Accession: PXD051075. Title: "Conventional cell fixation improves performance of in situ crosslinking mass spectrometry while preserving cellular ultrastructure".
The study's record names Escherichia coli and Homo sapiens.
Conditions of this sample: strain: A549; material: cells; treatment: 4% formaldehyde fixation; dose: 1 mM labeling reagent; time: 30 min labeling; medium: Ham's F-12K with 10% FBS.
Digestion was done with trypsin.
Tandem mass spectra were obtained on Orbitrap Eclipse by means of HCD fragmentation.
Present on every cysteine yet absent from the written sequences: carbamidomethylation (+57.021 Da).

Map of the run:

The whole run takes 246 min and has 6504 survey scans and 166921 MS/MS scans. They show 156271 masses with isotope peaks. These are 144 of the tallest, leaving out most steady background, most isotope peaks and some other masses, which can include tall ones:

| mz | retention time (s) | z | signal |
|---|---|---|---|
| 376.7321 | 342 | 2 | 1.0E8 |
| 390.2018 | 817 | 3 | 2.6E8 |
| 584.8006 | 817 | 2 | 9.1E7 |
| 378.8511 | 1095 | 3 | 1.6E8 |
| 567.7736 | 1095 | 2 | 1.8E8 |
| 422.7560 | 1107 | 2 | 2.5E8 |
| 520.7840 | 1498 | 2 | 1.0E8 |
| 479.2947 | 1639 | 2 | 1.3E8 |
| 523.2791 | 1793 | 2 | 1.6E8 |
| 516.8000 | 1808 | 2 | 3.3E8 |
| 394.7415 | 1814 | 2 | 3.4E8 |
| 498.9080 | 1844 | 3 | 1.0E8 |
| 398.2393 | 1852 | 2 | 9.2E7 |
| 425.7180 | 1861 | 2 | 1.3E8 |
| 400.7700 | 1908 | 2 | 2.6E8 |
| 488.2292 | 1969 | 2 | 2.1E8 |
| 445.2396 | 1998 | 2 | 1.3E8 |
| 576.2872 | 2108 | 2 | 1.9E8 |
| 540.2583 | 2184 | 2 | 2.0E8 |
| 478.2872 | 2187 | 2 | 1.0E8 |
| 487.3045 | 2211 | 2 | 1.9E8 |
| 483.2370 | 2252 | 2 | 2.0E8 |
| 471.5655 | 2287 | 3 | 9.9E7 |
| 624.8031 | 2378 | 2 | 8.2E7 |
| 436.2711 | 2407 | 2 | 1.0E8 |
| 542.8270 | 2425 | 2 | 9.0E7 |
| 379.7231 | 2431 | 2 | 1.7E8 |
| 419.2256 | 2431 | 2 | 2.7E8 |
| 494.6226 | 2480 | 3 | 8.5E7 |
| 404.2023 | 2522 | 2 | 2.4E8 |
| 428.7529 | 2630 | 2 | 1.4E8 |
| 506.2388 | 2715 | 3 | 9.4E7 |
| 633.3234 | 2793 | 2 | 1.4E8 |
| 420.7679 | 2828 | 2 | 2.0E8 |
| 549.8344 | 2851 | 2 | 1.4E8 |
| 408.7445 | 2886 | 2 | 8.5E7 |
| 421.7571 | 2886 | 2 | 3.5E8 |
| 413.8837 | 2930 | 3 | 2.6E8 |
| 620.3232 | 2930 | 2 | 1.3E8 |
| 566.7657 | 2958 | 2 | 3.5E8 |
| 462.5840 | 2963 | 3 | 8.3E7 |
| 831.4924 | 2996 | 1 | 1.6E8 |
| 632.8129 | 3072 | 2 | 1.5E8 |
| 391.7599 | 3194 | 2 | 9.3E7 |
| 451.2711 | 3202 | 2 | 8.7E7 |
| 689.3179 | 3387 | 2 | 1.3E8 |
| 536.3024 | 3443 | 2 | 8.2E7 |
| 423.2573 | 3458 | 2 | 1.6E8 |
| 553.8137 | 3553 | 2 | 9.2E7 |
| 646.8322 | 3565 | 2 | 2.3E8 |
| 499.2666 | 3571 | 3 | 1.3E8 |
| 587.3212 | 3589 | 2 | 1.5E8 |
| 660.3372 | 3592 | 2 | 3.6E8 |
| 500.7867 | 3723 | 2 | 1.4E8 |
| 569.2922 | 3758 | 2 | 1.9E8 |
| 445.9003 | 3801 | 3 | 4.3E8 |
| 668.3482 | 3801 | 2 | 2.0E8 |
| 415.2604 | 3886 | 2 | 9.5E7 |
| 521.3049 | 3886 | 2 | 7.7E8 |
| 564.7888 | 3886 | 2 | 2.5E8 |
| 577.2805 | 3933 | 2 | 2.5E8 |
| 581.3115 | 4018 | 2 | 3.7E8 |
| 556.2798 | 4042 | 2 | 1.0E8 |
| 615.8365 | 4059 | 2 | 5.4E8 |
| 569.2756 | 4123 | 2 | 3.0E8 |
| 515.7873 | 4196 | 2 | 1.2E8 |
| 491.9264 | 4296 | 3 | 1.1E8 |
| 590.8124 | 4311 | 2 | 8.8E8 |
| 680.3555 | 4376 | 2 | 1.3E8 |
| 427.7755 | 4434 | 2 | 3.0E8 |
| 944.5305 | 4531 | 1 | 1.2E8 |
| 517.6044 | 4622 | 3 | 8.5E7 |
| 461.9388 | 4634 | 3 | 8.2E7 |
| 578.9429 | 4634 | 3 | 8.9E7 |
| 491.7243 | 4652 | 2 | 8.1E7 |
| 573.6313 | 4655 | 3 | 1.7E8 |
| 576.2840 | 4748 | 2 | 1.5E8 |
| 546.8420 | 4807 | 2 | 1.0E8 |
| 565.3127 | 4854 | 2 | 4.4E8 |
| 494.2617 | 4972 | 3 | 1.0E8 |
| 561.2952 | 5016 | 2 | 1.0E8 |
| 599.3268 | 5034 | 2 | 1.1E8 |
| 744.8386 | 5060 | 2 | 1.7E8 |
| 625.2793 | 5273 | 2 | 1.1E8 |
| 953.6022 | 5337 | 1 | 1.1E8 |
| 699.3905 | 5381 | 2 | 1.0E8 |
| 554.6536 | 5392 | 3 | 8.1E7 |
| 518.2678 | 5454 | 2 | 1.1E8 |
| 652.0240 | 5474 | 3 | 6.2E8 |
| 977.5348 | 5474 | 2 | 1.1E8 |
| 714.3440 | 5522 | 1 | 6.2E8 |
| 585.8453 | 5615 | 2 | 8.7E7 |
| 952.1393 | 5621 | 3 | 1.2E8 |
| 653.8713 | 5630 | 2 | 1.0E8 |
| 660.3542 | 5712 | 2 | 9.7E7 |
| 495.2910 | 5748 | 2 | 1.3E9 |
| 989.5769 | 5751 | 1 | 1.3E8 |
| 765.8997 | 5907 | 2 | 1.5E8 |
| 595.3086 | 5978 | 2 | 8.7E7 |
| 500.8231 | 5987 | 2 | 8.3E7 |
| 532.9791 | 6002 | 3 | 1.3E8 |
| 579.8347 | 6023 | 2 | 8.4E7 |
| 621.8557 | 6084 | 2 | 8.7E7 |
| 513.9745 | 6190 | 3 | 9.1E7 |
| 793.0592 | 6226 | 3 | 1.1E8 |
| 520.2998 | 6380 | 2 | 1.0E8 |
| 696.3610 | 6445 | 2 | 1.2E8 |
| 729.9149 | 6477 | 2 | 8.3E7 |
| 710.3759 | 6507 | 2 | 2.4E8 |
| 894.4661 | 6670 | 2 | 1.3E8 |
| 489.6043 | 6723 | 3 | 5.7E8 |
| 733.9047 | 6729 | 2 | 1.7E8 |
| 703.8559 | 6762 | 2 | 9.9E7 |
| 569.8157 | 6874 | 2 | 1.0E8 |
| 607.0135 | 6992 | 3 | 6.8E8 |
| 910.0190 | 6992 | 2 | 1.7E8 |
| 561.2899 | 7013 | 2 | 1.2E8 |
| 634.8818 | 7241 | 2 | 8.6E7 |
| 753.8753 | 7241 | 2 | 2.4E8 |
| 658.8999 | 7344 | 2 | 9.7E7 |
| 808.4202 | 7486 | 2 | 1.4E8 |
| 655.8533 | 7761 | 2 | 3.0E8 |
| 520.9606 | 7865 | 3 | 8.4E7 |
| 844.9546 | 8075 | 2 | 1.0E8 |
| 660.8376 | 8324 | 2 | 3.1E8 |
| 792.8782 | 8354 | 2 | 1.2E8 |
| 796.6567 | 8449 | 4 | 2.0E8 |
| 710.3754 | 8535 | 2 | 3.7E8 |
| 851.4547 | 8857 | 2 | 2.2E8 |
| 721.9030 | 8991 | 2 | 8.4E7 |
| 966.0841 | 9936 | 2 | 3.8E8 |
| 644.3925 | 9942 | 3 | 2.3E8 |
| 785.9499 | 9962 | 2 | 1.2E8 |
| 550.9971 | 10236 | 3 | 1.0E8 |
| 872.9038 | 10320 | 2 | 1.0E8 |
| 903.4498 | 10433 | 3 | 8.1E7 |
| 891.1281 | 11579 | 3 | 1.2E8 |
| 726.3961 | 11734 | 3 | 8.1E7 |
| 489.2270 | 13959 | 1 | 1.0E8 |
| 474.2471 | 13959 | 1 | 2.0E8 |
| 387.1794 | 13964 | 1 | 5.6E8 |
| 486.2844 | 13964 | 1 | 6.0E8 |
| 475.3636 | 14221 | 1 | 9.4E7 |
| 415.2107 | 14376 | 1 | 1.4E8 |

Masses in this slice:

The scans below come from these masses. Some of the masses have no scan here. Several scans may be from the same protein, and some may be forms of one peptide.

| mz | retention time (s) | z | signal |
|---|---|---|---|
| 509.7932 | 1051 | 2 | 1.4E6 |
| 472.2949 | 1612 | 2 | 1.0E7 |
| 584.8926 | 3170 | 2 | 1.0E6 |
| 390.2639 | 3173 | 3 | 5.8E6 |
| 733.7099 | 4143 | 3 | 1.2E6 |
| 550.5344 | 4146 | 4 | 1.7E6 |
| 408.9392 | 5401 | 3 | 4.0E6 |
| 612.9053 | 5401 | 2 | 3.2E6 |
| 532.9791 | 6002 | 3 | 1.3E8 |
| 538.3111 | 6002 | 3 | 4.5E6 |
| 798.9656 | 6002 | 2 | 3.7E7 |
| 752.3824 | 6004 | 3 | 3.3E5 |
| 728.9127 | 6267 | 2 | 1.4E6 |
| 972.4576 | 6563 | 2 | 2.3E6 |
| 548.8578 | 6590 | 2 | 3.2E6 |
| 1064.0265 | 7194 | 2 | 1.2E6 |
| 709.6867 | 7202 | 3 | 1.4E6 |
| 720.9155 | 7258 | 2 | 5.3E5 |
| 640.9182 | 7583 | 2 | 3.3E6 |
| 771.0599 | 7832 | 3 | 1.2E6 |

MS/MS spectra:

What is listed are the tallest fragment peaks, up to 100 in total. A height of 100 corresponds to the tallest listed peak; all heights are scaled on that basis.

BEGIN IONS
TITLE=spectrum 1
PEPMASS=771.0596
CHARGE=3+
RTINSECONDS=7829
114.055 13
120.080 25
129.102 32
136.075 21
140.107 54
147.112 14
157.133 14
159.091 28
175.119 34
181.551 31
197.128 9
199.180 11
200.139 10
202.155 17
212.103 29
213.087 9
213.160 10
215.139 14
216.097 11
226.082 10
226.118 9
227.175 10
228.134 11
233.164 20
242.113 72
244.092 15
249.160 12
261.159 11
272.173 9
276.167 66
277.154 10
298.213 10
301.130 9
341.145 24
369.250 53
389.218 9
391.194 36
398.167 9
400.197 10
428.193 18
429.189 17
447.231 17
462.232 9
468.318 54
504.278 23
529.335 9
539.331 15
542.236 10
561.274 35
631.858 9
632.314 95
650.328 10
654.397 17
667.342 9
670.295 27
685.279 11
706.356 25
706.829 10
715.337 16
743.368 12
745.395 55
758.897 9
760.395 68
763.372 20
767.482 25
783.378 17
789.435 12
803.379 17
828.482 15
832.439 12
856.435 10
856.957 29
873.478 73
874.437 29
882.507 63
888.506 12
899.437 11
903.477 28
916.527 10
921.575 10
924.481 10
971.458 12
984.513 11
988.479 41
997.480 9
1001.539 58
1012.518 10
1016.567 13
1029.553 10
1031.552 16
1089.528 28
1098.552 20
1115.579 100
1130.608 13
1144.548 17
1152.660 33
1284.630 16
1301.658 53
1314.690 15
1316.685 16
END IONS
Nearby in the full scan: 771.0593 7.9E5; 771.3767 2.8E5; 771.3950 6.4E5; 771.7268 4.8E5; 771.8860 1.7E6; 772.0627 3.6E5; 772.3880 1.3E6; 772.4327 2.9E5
Proposed peptides:
1. K(prop)K(prop)VWLDPNETNEIANANSR (85%)
2. another sequence or form (15%)
Peak annotations:
632.314 y6
882.507 b6
745.395 y7
468.318 b3
369.250 b2
988.479 y9
561.274 y5
175.119 y1
874.437 y8
1089.528 y10
159.091 immonium W
767.482 b5
341.145 PNE internal
654.397 b4
447.231 y4
715.337 y13 2+
157.133 a1
971.458 y9-NH3
685.279 PNETNE internal
856.435 y8-H2O
706.829 y13-NH3 2+

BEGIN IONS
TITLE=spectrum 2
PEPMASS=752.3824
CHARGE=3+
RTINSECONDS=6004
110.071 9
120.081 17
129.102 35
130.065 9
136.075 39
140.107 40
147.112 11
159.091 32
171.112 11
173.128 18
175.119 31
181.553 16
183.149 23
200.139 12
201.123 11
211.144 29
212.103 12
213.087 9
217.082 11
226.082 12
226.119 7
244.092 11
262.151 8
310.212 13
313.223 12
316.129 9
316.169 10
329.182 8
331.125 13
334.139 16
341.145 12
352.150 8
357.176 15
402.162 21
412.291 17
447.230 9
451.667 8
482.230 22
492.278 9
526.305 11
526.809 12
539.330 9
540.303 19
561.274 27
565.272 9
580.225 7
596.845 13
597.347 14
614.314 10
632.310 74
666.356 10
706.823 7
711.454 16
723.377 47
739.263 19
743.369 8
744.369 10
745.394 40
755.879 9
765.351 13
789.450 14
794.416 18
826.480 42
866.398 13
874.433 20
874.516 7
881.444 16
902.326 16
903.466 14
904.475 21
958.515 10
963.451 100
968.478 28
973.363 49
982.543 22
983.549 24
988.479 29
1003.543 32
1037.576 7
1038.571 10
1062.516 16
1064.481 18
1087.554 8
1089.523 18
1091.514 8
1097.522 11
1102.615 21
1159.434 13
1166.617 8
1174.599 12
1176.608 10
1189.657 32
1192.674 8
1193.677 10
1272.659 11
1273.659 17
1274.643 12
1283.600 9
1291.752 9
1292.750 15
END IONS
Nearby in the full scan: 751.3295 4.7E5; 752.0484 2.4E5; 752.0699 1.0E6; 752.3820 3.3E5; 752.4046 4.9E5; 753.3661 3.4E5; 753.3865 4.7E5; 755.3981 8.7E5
Against scan 1, the neutral mass is about 56.03 Da lighter. Shared peaks include scan 1's y1, y4, y5, y6, y7, y8, y9 and y10. Shifted by that mass: that scan's b2 to 313.223, b3 to 412.291, b5 to 711.454, b6 to 826.480.
Proposed peptides:
1. KK(prop)VWLDPNETNEIANANSR (70%)
2. K(prop)KVWLDPNETNEIANANSR (15%)
The peaks do not settle the modification site.
Peak annotations for the leading candidate:
963.451 y17-NH3 2+
632.310 y6
826.480 b6
745.394 y7
159.091 immonium W
175.119 y1
988.479 y9
561.274 y5
874.433 y8
1089.523 y10
412.291 b3
711.454 b5
357.176 NEI internal
313.223 b2
341.145 PNE internal
447.230 y4
755.879 b12 2+
1166.617 b9
262.151 y2
1037.576 b8
706.823 y13-NH3 2+

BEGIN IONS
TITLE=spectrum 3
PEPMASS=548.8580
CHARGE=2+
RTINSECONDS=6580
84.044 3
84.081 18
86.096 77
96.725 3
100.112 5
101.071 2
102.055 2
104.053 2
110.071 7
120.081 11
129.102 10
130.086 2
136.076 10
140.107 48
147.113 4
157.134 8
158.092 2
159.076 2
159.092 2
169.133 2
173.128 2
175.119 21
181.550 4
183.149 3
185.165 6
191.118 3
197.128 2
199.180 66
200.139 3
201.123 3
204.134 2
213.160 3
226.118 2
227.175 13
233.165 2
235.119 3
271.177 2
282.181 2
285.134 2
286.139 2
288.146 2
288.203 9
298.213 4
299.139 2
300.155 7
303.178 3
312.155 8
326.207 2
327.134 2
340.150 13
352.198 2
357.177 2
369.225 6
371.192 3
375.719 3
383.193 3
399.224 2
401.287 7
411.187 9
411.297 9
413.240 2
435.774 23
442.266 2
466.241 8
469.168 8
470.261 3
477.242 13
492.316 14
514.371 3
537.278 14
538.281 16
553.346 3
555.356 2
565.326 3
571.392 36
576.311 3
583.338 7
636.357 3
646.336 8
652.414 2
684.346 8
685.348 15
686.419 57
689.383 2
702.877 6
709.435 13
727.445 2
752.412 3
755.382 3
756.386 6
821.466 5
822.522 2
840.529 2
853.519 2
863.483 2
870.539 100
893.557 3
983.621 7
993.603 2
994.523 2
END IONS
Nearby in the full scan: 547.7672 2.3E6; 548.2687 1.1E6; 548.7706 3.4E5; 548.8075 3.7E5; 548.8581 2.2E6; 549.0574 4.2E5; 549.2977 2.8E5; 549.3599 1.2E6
Proposed peptides:
1. LIK(prop)DGLIIR (90%)
Peak annotations:
870.539 y7
86.096 immonium L/I
199.180 a2
686.419 y6
571.392 y5
435.774 y7 2+
175.119 y1
492.316 y8 2+
227.175 b2
288.203 y2
411.297 b3
983.621 y8
300.155 K(prop)D internal
401.287 y3
298.213 IK(prop) internal
470.261 IK(prop)DG internal
514.371 y4
357.177 K(prop)DG internal
271.177 y2-NH3
399.224 DGLI internal
158.092 y1-NH3
413.240 IK(prop)D internal
853.519 y7-NH3
286.139 DGL internal

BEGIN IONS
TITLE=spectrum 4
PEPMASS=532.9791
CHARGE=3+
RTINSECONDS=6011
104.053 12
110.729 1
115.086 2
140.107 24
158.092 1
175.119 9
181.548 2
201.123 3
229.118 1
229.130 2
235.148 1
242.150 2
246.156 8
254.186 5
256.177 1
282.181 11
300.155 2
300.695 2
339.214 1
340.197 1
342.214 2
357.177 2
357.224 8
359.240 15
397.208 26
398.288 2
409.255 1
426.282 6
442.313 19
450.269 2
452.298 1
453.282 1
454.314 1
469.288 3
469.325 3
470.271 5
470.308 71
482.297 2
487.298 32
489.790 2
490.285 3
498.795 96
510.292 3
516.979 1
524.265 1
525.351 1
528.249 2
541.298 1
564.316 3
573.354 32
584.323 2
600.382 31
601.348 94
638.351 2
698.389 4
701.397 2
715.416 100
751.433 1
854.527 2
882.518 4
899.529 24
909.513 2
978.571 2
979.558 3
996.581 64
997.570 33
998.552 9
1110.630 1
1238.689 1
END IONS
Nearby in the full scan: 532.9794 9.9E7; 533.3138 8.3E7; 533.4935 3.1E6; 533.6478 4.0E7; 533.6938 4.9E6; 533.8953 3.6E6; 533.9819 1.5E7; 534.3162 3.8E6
Proposed peptides:
1. RVTIMPK(prop)DIQLAR (90%)
Peak annotations:
715.416 y6
498.795 y8 2+
601.348 b5
470.308 b4
996.581 y8
487.298 y4
573.354 a5
600.382 y5
397.208 PK(prop)D internal
899.529 y7
442.313 a4
359.240 y3
104.053 immonium M
282.181 PK(prop) internal
175.119 y1
246.156 y2
357.224 b3
254.186 PK(prop)-CO internal
470.271 y4-NH3
882.518 b7
490.285 y8-NH3 2+
201.123 VT internal
564.316 y9 2+
510.292 PK(prop)DI internal
469.288 y4-H2O
489.790 y8-H2O 2+
357.177 DIQ internal
528.249 MPK(prop)D internal
638.351 PK(prop)DIQ internal
242.150 IQ internal
978.571 y8-H2O
854.527 a7
300.155 K(prop)D internal
342.214 y3-NH3
450.269 y7 2+
300.695 y5 2+
584.323 b5-NH3
229.130 y2-NH3
452.298 b4-H2O
229.118 DI internal
751.433 PK(prop)DIQL internal
158.092 y1-NH3
339.214 b3-H2O
453.282 b4-NH3
1110.630 b9
256.177 b2
541.298 K(prop)DIQ internal
340.197 b3-NH3
1238.689 b10

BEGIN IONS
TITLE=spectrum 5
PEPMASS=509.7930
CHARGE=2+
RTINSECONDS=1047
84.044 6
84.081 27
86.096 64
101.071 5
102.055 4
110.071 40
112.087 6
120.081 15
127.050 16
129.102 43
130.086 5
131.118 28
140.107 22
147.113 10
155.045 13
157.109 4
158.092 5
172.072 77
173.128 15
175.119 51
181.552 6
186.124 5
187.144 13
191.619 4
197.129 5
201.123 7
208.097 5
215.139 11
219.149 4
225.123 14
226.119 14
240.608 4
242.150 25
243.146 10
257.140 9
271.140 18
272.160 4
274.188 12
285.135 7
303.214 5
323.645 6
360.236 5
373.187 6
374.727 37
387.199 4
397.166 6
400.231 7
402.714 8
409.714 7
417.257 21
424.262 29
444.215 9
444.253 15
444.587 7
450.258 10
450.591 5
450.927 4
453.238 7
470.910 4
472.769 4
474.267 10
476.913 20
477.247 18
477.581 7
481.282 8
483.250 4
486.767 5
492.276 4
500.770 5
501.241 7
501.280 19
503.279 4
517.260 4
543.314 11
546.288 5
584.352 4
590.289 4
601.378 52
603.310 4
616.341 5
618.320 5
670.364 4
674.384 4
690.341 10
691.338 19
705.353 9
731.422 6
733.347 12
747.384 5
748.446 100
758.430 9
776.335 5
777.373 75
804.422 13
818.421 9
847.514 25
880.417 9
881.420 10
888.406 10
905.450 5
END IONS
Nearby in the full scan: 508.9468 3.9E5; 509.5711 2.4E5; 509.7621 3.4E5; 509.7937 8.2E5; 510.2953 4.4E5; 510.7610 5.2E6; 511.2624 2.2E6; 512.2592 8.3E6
Proposed peptides:
1. GNVFK(prop)NKR (90%)
Peak annotations:
748.446 y5
172.072 b2
601.378 y4
175.119 y1
374.727 y5 2+
424.262 y6 2+
84.081 immonium K-NH3
847.514 y6
417.257 y3
501.280 precursor-NH3 2+
271.140 b3
120.081 immonium F
155.045 b2-NH3
243.146 a3
481.282 y7 2+
400.231 y3-NH3
731.422 y5-NH3
112.087 immonium R-NH3
303.214 y2
158.092 y1-NH3
472.769 y7-NH3 2+
157.109 y1-H2O
584.352 y4-NH3

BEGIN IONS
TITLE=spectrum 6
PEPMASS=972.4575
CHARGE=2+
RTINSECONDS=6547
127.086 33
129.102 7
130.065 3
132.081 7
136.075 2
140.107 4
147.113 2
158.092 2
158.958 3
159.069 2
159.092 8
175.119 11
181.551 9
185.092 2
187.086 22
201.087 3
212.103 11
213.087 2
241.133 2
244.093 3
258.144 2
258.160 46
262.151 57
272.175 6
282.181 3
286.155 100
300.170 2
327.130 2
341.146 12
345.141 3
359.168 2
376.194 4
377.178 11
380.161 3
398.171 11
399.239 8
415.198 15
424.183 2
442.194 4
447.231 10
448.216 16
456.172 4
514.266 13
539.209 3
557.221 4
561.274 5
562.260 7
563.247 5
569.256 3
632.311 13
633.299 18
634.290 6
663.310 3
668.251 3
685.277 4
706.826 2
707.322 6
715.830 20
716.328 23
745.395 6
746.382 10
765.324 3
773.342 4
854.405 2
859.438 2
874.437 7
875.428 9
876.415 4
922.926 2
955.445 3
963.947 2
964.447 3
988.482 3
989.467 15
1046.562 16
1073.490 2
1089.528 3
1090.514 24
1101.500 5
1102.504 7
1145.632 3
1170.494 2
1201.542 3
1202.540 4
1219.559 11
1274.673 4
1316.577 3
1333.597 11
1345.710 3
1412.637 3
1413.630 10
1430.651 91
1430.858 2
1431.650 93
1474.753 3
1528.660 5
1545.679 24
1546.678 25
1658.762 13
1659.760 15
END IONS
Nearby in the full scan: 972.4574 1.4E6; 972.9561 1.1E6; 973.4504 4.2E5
Proposed peptides:
1. VWLDPNETN(deam)EIANANSR (50%)
2. VWLDPNETNEIANAN(deam)SR (35%)
3. VWLDPNETNEIAN(deam)ANSR (10%)
The peaks do not settle the modification site.
Peak annotations for the leading candidate:
286.155 b2
1431.650 y13 13C
1430.651 y13
262.151 y2
258.160 a2
1546.678 y14 13C
1090.514 y10
1545.679 y14
716.328 y13 2+ 13C
715.830 y13 2+
415.198 WLD internal
989.467 y9
1659.760 y15 13C
514.266 b4
632.311 y6
1658.762 y15
341.146 PNE internal
1219.559 y11
1333.597 y12
175.119 y1
212.103 PN internal
1413.630 y13-NH3
447.231 y4
159.092 immonium W
399.239 b3
874.437 y8
272.175 WL-CO internal
707.322 y13-NH3 2+
745.395 y7
561.274 y5
1528.660 y14-NH3
376.194 y3
1202.540 y11-H2O 13C
442.194 PNET internal
773.342 y14 2+
557.221 PNETN(deam) internal
456.172 DPNE internal
1201.542 y11-H2O
244.093 NE internal
964.447 precursor-NH3 2+ 13C
1412.637 y13-H2O
955.445 b8
1316.577 y12-NH3
345.141 NET internal
300.170 WL internal
327.130 DPN internal
706.826 y13-H2O 2+
213.087 DP internal
359.168 y3-NH3
922.926 y16 2+
1073.490 y10-NH3
185.092 DP-CO internal
158.092 y1-NH3
854.405 b7
963.947 precursor-NH3 2+

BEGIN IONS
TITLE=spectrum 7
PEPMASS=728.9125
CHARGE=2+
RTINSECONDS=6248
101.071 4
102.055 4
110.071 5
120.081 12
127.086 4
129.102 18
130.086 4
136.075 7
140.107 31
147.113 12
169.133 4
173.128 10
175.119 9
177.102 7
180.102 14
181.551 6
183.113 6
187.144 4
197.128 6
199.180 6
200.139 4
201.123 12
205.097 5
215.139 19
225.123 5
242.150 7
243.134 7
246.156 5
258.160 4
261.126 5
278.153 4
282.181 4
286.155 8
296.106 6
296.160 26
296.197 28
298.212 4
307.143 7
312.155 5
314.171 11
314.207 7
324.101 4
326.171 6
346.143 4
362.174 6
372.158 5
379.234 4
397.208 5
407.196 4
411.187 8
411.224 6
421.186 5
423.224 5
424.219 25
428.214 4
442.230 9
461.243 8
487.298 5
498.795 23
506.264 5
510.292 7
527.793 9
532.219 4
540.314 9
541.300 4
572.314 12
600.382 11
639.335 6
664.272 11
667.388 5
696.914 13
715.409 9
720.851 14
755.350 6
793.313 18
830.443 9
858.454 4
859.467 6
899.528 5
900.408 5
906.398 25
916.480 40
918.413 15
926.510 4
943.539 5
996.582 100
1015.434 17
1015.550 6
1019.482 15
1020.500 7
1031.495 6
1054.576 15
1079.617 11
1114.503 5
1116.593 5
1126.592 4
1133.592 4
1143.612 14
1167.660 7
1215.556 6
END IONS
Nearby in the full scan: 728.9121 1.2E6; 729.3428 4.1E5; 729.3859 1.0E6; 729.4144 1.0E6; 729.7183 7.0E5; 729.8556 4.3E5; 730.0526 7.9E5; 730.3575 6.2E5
Compared with scan 4, this peptide measures about 140.11 Da lighter. Shared peaks include that scan's y1, y2, y4, y5, y6, y7, y8 and y8 2+. Shifted by that mass: scan 4's b5 to 461.243 (b4 here).
Proposed peptides:
1. VTIM(ox)PK(prop)DIQLAR (90%)
Peak annotations:
996.582 y8
296.197 b3-H2O
498.795 y8 2+
1143.612 y9
696.914 precursor-CH4SO 2+
572.314 y9 2+
201.123 b2
600.382 y5
1079.617 y9-CH4SO
173.128 a2
715.409 y6
175.119 y1
540.314 y9-CH4SO 2+
461.243 b4
314.207 b3
510.292 PK(prop)DI internal
362.174 TIM(ox) internal
183.113 b2-H2O
487.298 y4
899.528 y7
246.156 y2
397.208 PK(prop)D internal
1126.592 y9-NH3
101.071 immonium Q
541.300 K(prop)DIQ internal

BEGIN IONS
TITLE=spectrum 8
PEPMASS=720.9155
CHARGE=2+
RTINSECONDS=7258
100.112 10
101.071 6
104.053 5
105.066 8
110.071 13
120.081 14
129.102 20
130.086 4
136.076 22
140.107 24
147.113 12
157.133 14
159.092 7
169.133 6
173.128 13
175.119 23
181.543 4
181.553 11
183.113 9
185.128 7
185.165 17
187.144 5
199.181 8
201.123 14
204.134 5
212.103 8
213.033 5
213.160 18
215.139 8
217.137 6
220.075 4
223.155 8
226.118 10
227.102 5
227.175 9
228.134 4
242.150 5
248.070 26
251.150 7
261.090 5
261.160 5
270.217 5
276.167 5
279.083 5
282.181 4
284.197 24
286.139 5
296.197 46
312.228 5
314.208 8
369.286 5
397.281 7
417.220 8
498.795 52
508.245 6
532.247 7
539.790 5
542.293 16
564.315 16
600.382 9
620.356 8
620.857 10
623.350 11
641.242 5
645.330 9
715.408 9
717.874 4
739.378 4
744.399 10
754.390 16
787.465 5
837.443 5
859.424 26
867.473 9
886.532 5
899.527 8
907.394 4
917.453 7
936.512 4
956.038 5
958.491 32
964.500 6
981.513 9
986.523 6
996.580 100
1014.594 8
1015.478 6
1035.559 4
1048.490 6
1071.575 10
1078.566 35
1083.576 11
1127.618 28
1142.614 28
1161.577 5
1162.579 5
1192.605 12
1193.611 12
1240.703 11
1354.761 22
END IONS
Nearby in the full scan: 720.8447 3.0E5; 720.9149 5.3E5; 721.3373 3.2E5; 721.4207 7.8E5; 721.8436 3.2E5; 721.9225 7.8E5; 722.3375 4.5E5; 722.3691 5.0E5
Compared with scan 7, this peptide measures about 15.99 Da lighter. Recurring here: that scan's b2, b3, y1, y5, y6, y7, y8 and y8 2+. Shifted by that mass, divided by the ion's charge: that scan's y9 to 1127.618, y9 2+ to 564.315.
Proposed peptides:
1. VTIMPK(prop)DIQLAR (90%)
Peak annotations:
996.580 y8
498.795 y8 2+
296.197 b3-H2O
1127.618 y9
175.119 y1
564.315 y9 2+
201.123 b2
173.128 a2
1240.703 y10
620.857 y10 2+
715.408 y6
600.382 y5
183.113 b2-H2O
314.208 b3
899.527 y7
101.071 immonium Q
104.053 immonium M

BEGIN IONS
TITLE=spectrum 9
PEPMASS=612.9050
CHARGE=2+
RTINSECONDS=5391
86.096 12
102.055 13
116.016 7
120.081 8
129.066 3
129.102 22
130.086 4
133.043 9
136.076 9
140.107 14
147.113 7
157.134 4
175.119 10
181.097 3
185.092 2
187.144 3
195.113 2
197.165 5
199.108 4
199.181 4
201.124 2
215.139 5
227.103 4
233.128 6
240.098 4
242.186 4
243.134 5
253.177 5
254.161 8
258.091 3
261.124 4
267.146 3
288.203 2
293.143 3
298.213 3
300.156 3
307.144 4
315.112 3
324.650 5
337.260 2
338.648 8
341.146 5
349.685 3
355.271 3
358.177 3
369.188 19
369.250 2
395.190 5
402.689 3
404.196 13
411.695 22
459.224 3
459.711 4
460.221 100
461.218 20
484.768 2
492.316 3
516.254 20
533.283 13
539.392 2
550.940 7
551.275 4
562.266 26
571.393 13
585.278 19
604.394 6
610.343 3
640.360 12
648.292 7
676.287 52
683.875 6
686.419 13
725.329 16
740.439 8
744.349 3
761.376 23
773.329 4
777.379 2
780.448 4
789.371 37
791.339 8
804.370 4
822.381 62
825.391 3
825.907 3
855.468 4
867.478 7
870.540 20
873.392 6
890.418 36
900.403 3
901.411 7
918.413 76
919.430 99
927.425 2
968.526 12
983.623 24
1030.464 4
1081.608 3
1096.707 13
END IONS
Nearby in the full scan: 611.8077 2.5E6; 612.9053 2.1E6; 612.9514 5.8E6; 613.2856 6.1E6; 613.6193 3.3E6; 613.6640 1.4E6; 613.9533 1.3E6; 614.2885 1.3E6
Proposed peptides:
1. KLIK(prop)DGLIIR (40%)
2. another sequence or form (60%)
Peak annotations:
983.623 y8
870.540 y7
1096.707 y9
571.393 y5
686.419 y6
86.096 immonium L/I
175.119 y1
604.394 precursor-NH3 2+
242.186 b2
492.316 y8 2+
355.271 b3
337.260 b3-H2O
288.203 y2
539.392 b4

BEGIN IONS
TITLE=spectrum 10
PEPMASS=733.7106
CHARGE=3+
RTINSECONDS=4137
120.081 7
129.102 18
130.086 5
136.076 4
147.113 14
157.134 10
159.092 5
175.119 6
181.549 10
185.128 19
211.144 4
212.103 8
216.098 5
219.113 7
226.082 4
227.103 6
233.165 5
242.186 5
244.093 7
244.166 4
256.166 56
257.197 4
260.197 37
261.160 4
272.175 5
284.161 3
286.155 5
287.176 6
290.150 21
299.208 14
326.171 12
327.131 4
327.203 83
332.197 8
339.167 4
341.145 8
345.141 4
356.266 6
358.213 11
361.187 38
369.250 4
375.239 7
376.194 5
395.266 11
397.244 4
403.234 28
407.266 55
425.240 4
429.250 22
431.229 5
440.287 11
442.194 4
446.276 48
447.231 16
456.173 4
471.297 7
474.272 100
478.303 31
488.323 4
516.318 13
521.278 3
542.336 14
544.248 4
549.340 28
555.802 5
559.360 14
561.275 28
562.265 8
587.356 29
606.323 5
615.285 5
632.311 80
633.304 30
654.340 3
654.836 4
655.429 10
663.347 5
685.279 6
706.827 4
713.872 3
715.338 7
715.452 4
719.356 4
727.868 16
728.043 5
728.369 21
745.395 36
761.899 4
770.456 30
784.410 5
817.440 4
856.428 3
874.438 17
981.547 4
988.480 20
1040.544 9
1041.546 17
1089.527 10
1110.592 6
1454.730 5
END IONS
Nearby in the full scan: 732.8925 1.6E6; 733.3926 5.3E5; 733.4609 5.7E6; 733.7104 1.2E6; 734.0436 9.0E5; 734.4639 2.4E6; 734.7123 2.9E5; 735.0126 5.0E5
Compared with scan 1, this peptide measures about 112.05 Da lighter. Shared peaks include scan 1's y4, y5, y6, y7, y8, y9, y10 and y13 2+. Moved by the same mass: that scan's b2 to 257.197, b3 to 356.266, b5 to 655.429, b6 to 770.456.
Proposed peptides:
1. KKVWLDPNETNEIANANSR (99%)
Peak annotations:
632.311 y6
745.395 y7
770.456 b6
561.275 y5
728.369 y7-NH3
988.480 y9
129.102 b2 2+
874.438 y8
447.231 y4
727.868 b12 2+
326.171 LDP internal
655.429 b5
1089.527 y10
341.145 PNE internal
715.338 y13 2+
1110.592 b9
175.119 y1
356.266 b3
685.279 PNETNE internal
159.092 immonium W
606.323 b10 2+
663.347 b11 2+
555.802 b9 2+
784.410 b13 2+
615.285 y6-NH3
1454.730 b12
376.194 y3
345.141 NET internal
719.356 b12-NH3 2+
456.173 DPNE internal
706.827 y13-NH3 2+
544.248 y5-NH3
442.194 PNET internal
654.836 b11-NH3 2+
327.131 DPN internal
257.197 b2
981.547 b8
856.428 y8-H2O
654.340 b11-H2O 2+

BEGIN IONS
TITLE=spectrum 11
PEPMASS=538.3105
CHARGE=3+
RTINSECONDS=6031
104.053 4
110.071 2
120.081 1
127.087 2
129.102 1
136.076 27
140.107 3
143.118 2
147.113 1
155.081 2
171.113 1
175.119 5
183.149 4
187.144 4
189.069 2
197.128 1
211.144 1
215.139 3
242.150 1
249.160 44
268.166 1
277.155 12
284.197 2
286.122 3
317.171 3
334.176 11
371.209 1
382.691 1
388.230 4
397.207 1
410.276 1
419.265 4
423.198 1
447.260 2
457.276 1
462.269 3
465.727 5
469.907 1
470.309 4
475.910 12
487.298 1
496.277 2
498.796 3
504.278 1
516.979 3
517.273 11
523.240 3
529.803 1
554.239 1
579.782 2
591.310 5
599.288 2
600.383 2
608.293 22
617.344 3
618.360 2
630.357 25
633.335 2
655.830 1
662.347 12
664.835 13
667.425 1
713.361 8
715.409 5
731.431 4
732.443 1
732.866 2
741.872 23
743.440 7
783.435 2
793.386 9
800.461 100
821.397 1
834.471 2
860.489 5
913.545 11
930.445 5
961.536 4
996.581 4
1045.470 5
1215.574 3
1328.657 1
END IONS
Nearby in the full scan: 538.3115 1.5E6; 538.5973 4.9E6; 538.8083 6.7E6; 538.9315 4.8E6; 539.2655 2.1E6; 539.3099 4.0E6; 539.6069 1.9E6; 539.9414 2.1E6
Proposed peptides:
1. RVTIM(ox)PK(prop)DIQLAR (40%)
2. another sequence or form (60%)
Peak annotations:
175.119 y1
715.409 y6
470.309 b4
104.053 immonium M
996.581 y8
617.344 b5
498.796 y8 2+
516.979 precursor-CH4SO 3+
600.383 y5
120.081 b2-NH3 2+
487.298 y4

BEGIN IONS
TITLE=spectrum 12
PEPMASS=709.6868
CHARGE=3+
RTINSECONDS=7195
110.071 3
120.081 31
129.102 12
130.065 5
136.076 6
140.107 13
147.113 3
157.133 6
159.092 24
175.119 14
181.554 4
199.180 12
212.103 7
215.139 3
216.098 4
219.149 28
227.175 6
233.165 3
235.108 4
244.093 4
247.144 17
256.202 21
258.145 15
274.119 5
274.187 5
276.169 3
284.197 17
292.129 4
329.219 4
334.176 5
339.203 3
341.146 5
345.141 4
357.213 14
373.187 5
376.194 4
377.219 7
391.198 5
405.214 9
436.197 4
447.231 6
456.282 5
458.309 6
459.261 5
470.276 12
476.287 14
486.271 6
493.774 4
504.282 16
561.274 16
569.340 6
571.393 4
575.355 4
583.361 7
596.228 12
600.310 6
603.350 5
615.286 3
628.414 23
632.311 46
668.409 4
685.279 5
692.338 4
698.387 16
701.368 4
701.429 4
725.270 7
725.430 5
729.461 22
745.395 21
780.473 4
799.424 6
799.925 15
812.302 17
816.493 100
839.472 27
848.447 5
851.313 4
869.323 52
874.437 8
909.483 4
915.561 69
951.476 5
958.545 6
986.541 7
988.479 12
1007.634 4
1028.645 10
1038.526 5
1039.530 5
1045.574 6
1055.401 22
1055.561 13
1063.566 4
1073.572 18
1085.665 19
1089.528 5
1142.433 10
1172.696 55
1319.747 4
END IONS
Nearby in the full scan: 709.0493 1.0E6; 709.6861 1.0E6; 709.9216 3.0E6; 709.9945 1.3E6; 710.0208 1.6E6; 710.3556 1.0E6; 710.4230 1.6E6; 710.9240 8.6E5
Against scan 1, the neutral mass is about 184.12 Da lighter. Recurring here: scan 1's y1, y4, y5, y6, y7, y8, y9 and y10. Moved by the same mass: that scan's b3 to 284.197 (b2 here), b4 to 470.276 (b3 here), b5 to 583.361 (b4 here), b6 to 698.387 (b5 here).
Proposed peptides:
1. K(prop)VWLDPNETNEIANANSR (90%)
Peak annotations:
632.311 y6
159.092 immonium W
745.395 y7
256.202 a2
284.197 b2
698.387 b5
561.274 y5
175.119 y1
470.276 b3
988.479 y9
874.437 y8
583.361 b4
157.133 a1
447.231 y4
341.146 PNE internal
685.279 PNETNE internal
1089.528 y10
1039.530 b8 13C
1038.526 b8
909.483 b7
345.141 NET internal
376.194 y3
615.286 y6-NH3

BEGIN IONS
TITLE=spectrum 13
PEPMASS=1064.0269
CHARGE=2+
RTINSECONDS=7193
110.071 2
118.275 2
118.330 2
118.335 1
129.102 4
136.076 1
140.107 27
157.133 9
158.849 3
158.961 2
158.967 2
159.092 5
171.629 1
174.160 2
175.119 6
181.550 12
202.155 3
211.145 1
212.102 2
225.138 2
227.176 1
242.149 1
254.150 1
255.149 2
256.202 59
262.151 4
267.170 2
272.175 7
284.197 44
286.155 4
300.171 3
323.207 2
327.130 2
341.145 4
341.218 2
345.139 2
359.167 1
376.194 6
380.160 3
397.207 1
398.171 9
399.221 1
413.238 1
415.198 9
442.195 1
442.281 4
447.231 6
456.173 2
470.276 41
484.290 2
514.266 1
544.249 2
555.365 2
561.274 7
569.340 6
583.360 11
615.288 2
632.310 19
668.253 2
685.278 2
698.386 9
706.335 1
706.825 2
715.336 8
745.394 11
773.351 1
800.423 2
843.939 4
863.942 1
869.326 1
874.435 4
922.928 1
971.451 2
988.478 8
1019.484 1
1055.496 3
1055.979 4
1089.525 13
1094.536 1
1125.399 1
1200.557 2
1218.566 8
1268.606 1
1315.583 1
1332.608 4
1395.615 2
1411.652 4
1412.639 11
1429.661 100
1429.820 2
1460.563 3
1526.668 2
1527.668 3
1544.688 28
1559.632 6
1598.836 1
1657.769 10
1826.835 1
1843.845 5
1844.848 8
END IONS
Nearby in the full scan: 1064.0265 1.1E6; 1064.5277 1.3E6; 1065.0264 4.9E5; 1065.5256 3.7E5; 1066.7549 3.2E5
The same neutral mass as scan 12, in a different charge state and at about the same time. Recurring here: scan 12's y3, y4, y5, y6, y7, y8, y9 and y10.
Proposed peptides:
1. K(prop)VWLDPNETNEIANANSR (90%)
Peak annotations:
1429.661 y13
256.202 a2
284.197 b2
470.276 b3
1544.688 y14
632.310 y6
1089.525 y10
1412.639 y13-NH3
583.360 b4
745.394 y7
1657.769 y15
157.133 a1
698.386 b5
415.198 WLD internal
1844.848 y16 13C
1218.566 y11
988.478 y9
715.336 y13 2+
272.175 WL-CO internal
561.274 y5
447.231 y4
376.194 y3
175.119 y1
159.092 immonium W
1843.845 y16
341.145 PNE internal
1332.608 y12
1411.652 y13-H2O
874.435 y8
262.151 y2
442.281 a3
286.155 VW internal
1527.668 y14-NH3
300.171 WL internal
685.278 PNETNE internal
1526.668 y14-H2O
615.288 y6-NH3
555.365 a4
1200.557 y11-H2O
456.173 DPNE internal
212.102 PN internal
971.451 y9-NH3
544.249 y5-NH3
267.170 b2-NH3
706.825 y13-NH3 2+
345.139 NET internal
327.130 DPN internal
514.266 VWLD internal
359.167 y3-NH3
1315.583 y12-NH3
1826.835 y16-NH3
442.195 PNET internal
706.335 y13-H2O 2+

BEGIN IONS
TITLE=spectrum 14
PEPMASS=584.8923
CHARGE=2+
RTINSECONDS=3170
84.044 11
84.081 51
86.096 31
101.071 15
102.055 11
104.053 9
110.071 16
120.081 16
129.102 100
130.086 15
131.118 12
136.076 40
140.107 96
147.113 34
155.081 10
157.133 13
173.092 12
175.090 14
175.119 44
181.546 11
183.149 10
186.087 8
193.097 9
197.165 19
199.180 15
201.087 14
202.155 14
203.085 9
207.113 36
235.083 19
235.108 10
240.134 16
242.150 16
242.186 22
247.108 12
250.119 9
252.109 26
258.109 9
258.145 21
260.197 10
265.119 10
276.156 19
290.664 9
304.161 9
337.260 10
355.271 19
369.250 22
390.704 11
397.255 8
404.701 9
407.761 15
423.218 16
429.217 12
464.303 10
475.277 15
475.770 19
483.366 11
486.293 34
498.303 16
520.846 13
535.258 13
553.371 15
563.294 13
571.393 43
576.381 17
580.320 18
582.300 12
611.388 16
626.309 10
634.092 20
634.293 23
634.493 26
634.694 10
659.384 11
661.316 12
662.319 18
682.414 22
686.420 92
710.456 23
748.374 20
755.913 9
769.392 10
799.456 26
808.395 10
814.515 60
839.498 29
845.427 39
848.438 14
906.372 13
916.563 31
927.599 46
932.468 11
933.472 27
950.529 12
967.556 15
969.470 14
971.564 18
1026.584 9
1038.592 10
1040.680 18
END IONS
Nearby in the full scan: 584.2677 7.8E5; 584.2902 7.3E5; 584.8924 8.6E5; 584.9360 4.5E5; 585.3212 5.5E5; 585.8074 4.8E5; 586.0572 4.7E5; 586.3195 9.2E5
Compared with scan 3, the neutral mass is about 72.07 Da heavier. Shared peaks include scan 3's y1, y5 and y6. Moved by the same mass: that scan's b3 to 483.366 (b4 here).
Proposed peptides:
1. KLIKDGLIIR (99%)
Peak annotations:
686.420 y6
814.515 y7
84.081 immonium K-NH3
927.599 y8
175.119 y1
571.393 y5
86.096 immonium L/I
242.186 b2
355.271 b3
1040.680 y9
576.381 precursor-NH3 2+
407.761 y7 2+
520.846 y9 2+
483.366 b4
464.303 y8 2+
337.260 b3-H2O
Further peaks fit a co-eluting peptide: MAQEVLTHLK (2+, m/z 585.32): y1 147.113, b2 203.085, y2 260.197, y3 397.255, y4 498.303, y5 611.388, y6 710.456, y7 839.498, y8 967.556, y9 1038.592

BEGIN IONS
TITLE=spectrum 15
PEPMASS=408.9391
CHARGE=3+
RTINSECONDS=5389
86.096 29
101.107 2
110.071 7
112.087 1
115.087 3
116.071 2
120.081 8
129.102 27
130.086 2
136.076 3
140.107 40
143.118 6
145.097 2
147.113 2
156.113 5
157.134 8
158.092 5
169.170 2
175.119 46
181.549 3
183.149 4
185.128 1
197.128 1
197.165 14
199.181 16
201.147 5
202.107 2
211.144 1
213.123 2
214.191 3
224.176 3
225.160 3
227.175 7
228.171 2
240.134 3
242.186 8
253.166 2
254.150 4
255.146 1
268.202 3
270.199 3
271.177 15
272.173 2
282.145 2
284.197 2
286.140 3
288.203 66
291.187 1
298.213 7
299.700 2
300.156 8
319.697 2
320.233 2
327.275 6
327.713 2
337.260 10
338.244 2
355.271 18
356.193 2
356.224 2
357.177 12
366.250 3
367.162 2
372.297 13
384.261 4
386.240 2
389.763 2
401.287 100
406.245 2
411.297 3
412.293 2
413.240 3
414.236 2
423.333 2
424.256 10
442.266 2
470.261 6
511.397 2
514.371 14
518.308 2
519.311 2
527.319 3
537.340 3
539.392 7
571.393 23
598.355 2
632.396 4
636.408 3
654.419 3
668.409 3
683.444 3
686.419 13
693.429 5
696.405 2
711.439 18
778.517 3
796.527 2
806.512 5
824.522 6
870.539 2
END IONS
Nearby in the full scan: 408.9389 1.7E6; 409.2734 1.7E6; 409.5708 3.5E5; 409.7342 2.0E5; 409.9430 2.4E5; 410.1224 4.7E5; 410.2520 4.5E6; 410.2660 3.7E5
Relative to scan 14, this peptide measures about 56.03 Da heavier. The peaks in common include that scan's b2, b3, y1, y5 and y6. Shifted by that mass: scan 14's b4 to 539.392, y7 to 870.539.
Proposed peptides:
1. KLIK(prop)DGLIIR (90%)
Peak annotations:
401.287 y3
288.203 y2
175.119 y1
86.096 immonium L/I
571.393 y5
355.271 b3
711.439 b6
199.181 LI-CO internal
271.177 y2-NH3
514.371 y4
686.419 y6
357.177 K(prop)DG internal
337.260 b3-H2O
242.186 b2
300.156 K(prop)D internal
539.392 b4
227.175 LI internal
298.213 IK(prop) internal
470.261 IK(prop)DG internal
824.522 b7
327.275 a3
158.092 y1-NH3
693.429 b6-H2O
201.147 y3 2+
806.512 b7-H2O
384.261 y3-NH3
413.240 IK(prop)D internal
225.160 b2-NH3
224.176 b2-H2O
654.419 b5
668.409 y6-H2O
286.140 DGL internal
214.191 a2
270.199 b4 2+
683.444 a6
636.408 b5-H2O
411.297 LIK(prop) internal
327.713 b5 2+
338.244 b3-NH3
101.107 a1
796.527 a7
356.224 b6 2+
870.539 y7
284.197 GLI internal
511.397 a4
112.087 immonium R-NH3

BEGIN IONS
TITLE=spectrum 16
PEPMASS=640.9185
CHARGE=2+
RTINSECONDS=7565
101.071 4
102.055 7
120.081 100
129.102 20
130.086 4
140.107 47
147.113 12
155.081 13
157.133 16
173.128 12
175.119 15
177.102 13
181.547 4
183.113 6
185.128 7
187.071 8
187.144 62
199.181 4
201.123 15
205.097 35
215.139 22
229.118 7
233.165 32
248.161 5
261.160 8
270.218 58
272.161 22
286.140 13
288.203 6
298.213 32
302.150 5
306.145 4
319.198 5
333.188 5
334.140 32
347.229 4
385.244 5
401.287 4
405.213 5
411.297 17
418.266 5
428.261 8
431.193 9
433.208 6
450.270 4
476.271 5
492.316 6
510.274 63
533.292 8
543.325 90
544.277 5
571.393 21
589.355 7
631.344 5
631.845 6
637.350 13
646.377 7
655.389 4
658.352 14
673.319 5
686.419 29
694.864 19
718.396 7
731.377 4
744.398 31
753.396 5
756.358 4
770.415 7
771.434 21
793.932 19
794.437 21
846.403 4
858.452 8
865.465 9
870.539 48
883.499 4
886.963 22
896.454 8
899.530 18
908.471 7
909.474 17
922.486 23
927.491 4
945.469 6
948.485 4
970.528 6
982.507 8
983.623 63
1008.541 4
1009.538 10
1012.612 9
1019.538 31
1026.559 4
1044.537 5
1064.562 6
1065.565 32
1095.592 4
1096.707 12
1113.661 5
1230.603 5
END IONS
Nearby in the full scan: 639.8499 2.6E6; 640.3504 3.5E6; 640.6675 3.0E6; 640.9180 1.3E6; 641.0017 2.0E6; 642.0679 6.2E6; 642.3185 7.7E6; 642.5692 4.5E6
Compared with scan 15, this peptide measures about 56.03 Da heavier. Recurring here: that scan's y1, y2, y3, y5, y6 and y7. Shifted by that mass: that scan's b2 to 298.213, b3 to 411.297.
Proposed peptides:
1. K(prop)LIK(prop)DGLIIR (90%)
Peak annotations:
983.623 y8
270.218 a2
870.539 y7
298.213 b2
686.419 y6
571.393 y5
411.297 b3
157.133 a1
175.119 y1
286.140 DGL internal
1096.707 y9
492.316 y8 2+
288.203 y2
401.287 y3

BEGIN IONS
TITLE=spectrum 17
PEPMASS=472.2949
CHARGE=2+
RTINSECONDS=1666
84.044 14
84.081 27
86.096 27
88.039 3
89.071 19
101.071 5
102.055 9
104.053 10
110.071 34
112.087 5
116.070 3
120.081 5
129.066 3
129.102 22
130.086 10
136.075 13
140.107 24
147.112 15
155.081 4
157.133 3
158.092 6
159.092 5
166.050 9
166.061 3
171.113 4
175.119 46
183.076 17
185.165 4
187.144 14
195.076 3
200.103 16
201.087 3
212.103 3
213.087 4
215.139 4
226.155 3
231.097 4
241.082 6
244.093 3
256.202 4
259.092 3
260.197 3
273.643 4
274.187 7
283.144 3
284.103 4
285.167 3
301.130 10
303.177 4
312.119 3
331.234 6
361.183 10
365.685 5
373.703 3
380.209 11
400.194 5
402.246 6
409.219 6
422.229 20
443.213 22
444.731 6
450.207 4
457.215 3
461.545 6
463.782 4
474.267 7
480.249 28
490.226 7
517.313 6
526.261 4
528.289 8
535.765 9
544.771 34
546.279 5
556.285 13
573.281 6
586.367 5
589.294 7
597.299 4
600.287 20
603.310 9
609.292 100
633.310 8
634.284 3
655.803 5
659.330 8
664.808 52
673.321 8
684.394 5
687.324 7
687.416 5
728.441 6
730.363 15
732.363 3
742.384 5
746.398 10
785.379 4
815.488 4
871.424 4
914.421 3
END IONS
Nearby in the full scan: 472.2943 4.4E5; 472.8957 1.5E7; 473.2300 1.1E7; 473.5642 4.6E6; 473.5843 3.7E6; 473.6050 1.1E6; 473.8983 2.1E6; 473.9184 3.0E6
Proposed peptides: unknown

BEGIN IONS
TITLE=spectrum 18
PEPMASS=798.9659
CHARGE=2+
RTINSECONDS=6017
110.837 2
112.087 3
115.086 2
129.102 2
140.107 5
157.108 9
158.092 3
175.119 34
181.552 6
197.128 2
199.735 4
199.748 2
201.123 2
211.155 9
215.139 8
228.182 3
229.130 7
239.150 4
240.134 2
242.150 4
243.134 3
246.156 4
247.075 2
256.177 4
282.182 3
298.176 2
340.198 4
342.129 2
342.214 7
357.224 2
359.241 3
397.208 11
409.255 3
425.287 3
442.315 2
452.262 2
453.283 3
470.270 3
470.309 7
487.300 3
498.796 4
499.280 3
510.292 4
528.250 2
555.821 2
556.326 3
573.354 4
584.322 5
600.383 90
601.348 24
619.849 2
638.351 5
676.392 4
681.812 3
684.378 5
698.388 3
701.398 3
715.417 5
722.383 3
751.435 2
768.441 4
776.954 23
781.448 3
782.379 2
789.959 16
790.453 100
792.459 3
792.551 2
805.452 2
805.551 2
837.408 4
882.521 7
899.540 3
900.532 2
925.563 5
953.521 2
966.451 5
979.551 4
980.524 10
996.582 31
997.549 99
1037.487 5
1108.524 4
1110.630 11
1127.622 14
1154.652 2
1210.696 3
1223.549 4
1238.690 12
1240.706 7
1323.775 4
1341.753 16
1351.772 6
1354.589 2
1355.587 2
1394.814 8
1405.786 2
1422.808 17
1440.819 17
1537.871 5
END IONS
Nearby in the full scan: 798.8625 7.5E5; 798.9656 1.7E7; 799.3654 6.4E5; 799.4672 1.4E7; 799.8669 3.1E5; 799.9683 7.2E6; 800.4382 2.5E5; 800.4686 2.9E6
The same neutral mass as scan 4, in a different charge state and at about the same time. Shared peaks include that scan's b10, y1, y2, y3, y4, y5, y8 and y8 2+.
Proposed peptides:
1. RVTIMPK(prop)DIQLAR (90%)
Peak annotations:
790.453 precursor-NH3 2+
997.549 b8
600.383 y5
175.119 y1
996.582 y8
601.348 b5
1440.819 y12
1422.808 b12
1341.753 y11
789.959 precursor-H2O 2+
1127.622 y9
1238.690 b10
1110.630 b9
397.208 PK(prop)D internal
980.524 b8-NH3
157.108 y1-H2O
1394.814 a12
215.139 TI internal
470.309 b4
1240.706 y10
882.521 b7
229.130 y2-NH3
342.214 y3-NH3
1351.772 b11
584.322 b5-NH3
638.351 PK(prop)DIQ internal
340.198 b3-NH3
498.796 y8 2+
573.354 a5
1323.775 a11
676.392 b11 2+
242.150 IQ internal
246.156 y2
510.292 PK(prop)DI internal
239.150 b2-NH3
256.177 b2
1210.696 a10
359.241 y3
453.283 b4-NH3
158.092 y1-NH3
499.280 b8 2+
112.087 immonium R-NH3
556.326 b9 2+ 13C
470.270 y4-NH3
487.300 y4
698.388 y6-NH3
282.182 PK(prop) internal
228.182 a2
751.435 PK(prop)DIQL internal
528.250 MPK(prop)D internal
197.128 TI-H2O internal
201.123 VT internal
555.821 b9 2+
1405.786 b12-NH3
357.224 b3
619.849 b10 2+
442.315 a4

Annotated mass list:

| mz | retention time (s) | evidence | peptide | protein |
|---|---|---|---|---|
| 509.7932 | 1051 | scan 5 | GNVFK(prop)NKR | RPL19 |
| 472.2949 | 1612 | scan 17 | unassigned | - |
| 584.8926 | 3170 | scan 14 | KLIKDGLIIR | RPL19 |
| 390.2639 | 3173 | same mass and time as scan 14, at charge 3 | KLIKDGLIIR | RPL19 |
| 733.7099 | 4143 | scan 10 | KKVWLDPNETNEIANANSR | RPL19 |
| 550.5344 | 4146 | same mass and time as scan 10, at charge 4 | KKVWLDPNETNEIANANSR | RPL19 |
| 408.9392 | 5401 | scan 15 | KLIK(prop)DGLIIR | RPL19 |
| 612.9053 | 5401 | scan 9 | KLIK(prop)DGLIIR (only a guess) | RPL19, if the peptide is right |
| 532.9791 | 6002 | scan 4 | RVTIMPK(prop)DIQLAR | H3C15 (or a close relative) |
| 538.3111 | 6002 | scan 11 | RVTIM(ox)PK(prop)DIQLAR (only a guess) | H3C15 (or a close relative), if the peptide is right |
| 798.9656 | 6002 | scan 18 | RVTIMPK(prop)DIQLAR | H3C15 (or a close relative) |
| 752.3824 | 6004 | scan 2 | KK(prop)VWLDPNETNEIANANSR (site uncertain) | RPL19 |
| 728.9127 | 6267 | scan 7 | VTIM(ox)PK(prop)DIQLAR | H3C15 (or a close relative) |
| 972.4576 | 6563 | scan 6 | VWLDPNETN(deam)EIANANSR (site uncertain) | RPL19 |
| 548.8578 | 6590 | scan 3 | LIK(prop)DGLIIR | RPL19 |
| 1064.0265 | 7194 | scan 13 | K(prop)VWLDPNETNEIANANSR | RPL19 |
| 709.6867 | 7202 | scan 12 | K(prop)VWLDPNETNEIANANSR | RPL19 |
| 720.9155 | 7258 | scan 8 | VTIMPK(prop)DIQLAR | H3C15 (or a close relative) |
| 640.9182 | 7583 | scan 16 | K(prop)LIK(prop)DGLIIR | RPL19 |
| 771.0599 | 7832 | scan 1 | K(prop)K(prop)VWLDPNETNEIANANSR | RPL19 |

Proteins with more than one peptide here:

- Scans 1, 2, 3, 5, 6, 10, 12, 13, 14, 15 and 16: 6 peptides of Large ribosomal subunit protein eL19 (RPL19, P84098). These scans cover residues 20-38, 43-52 and 129-136 of its 196 residues. Scan 9 may belong here too.
- Scans 4, 7, 8 and 18: 2 peptides of Histone H3.2 (H3C15, Q71DI3). These scans cover residues 117-129 of its 136 residues. Each could also come from a close relative. Scan 11 may belong here too.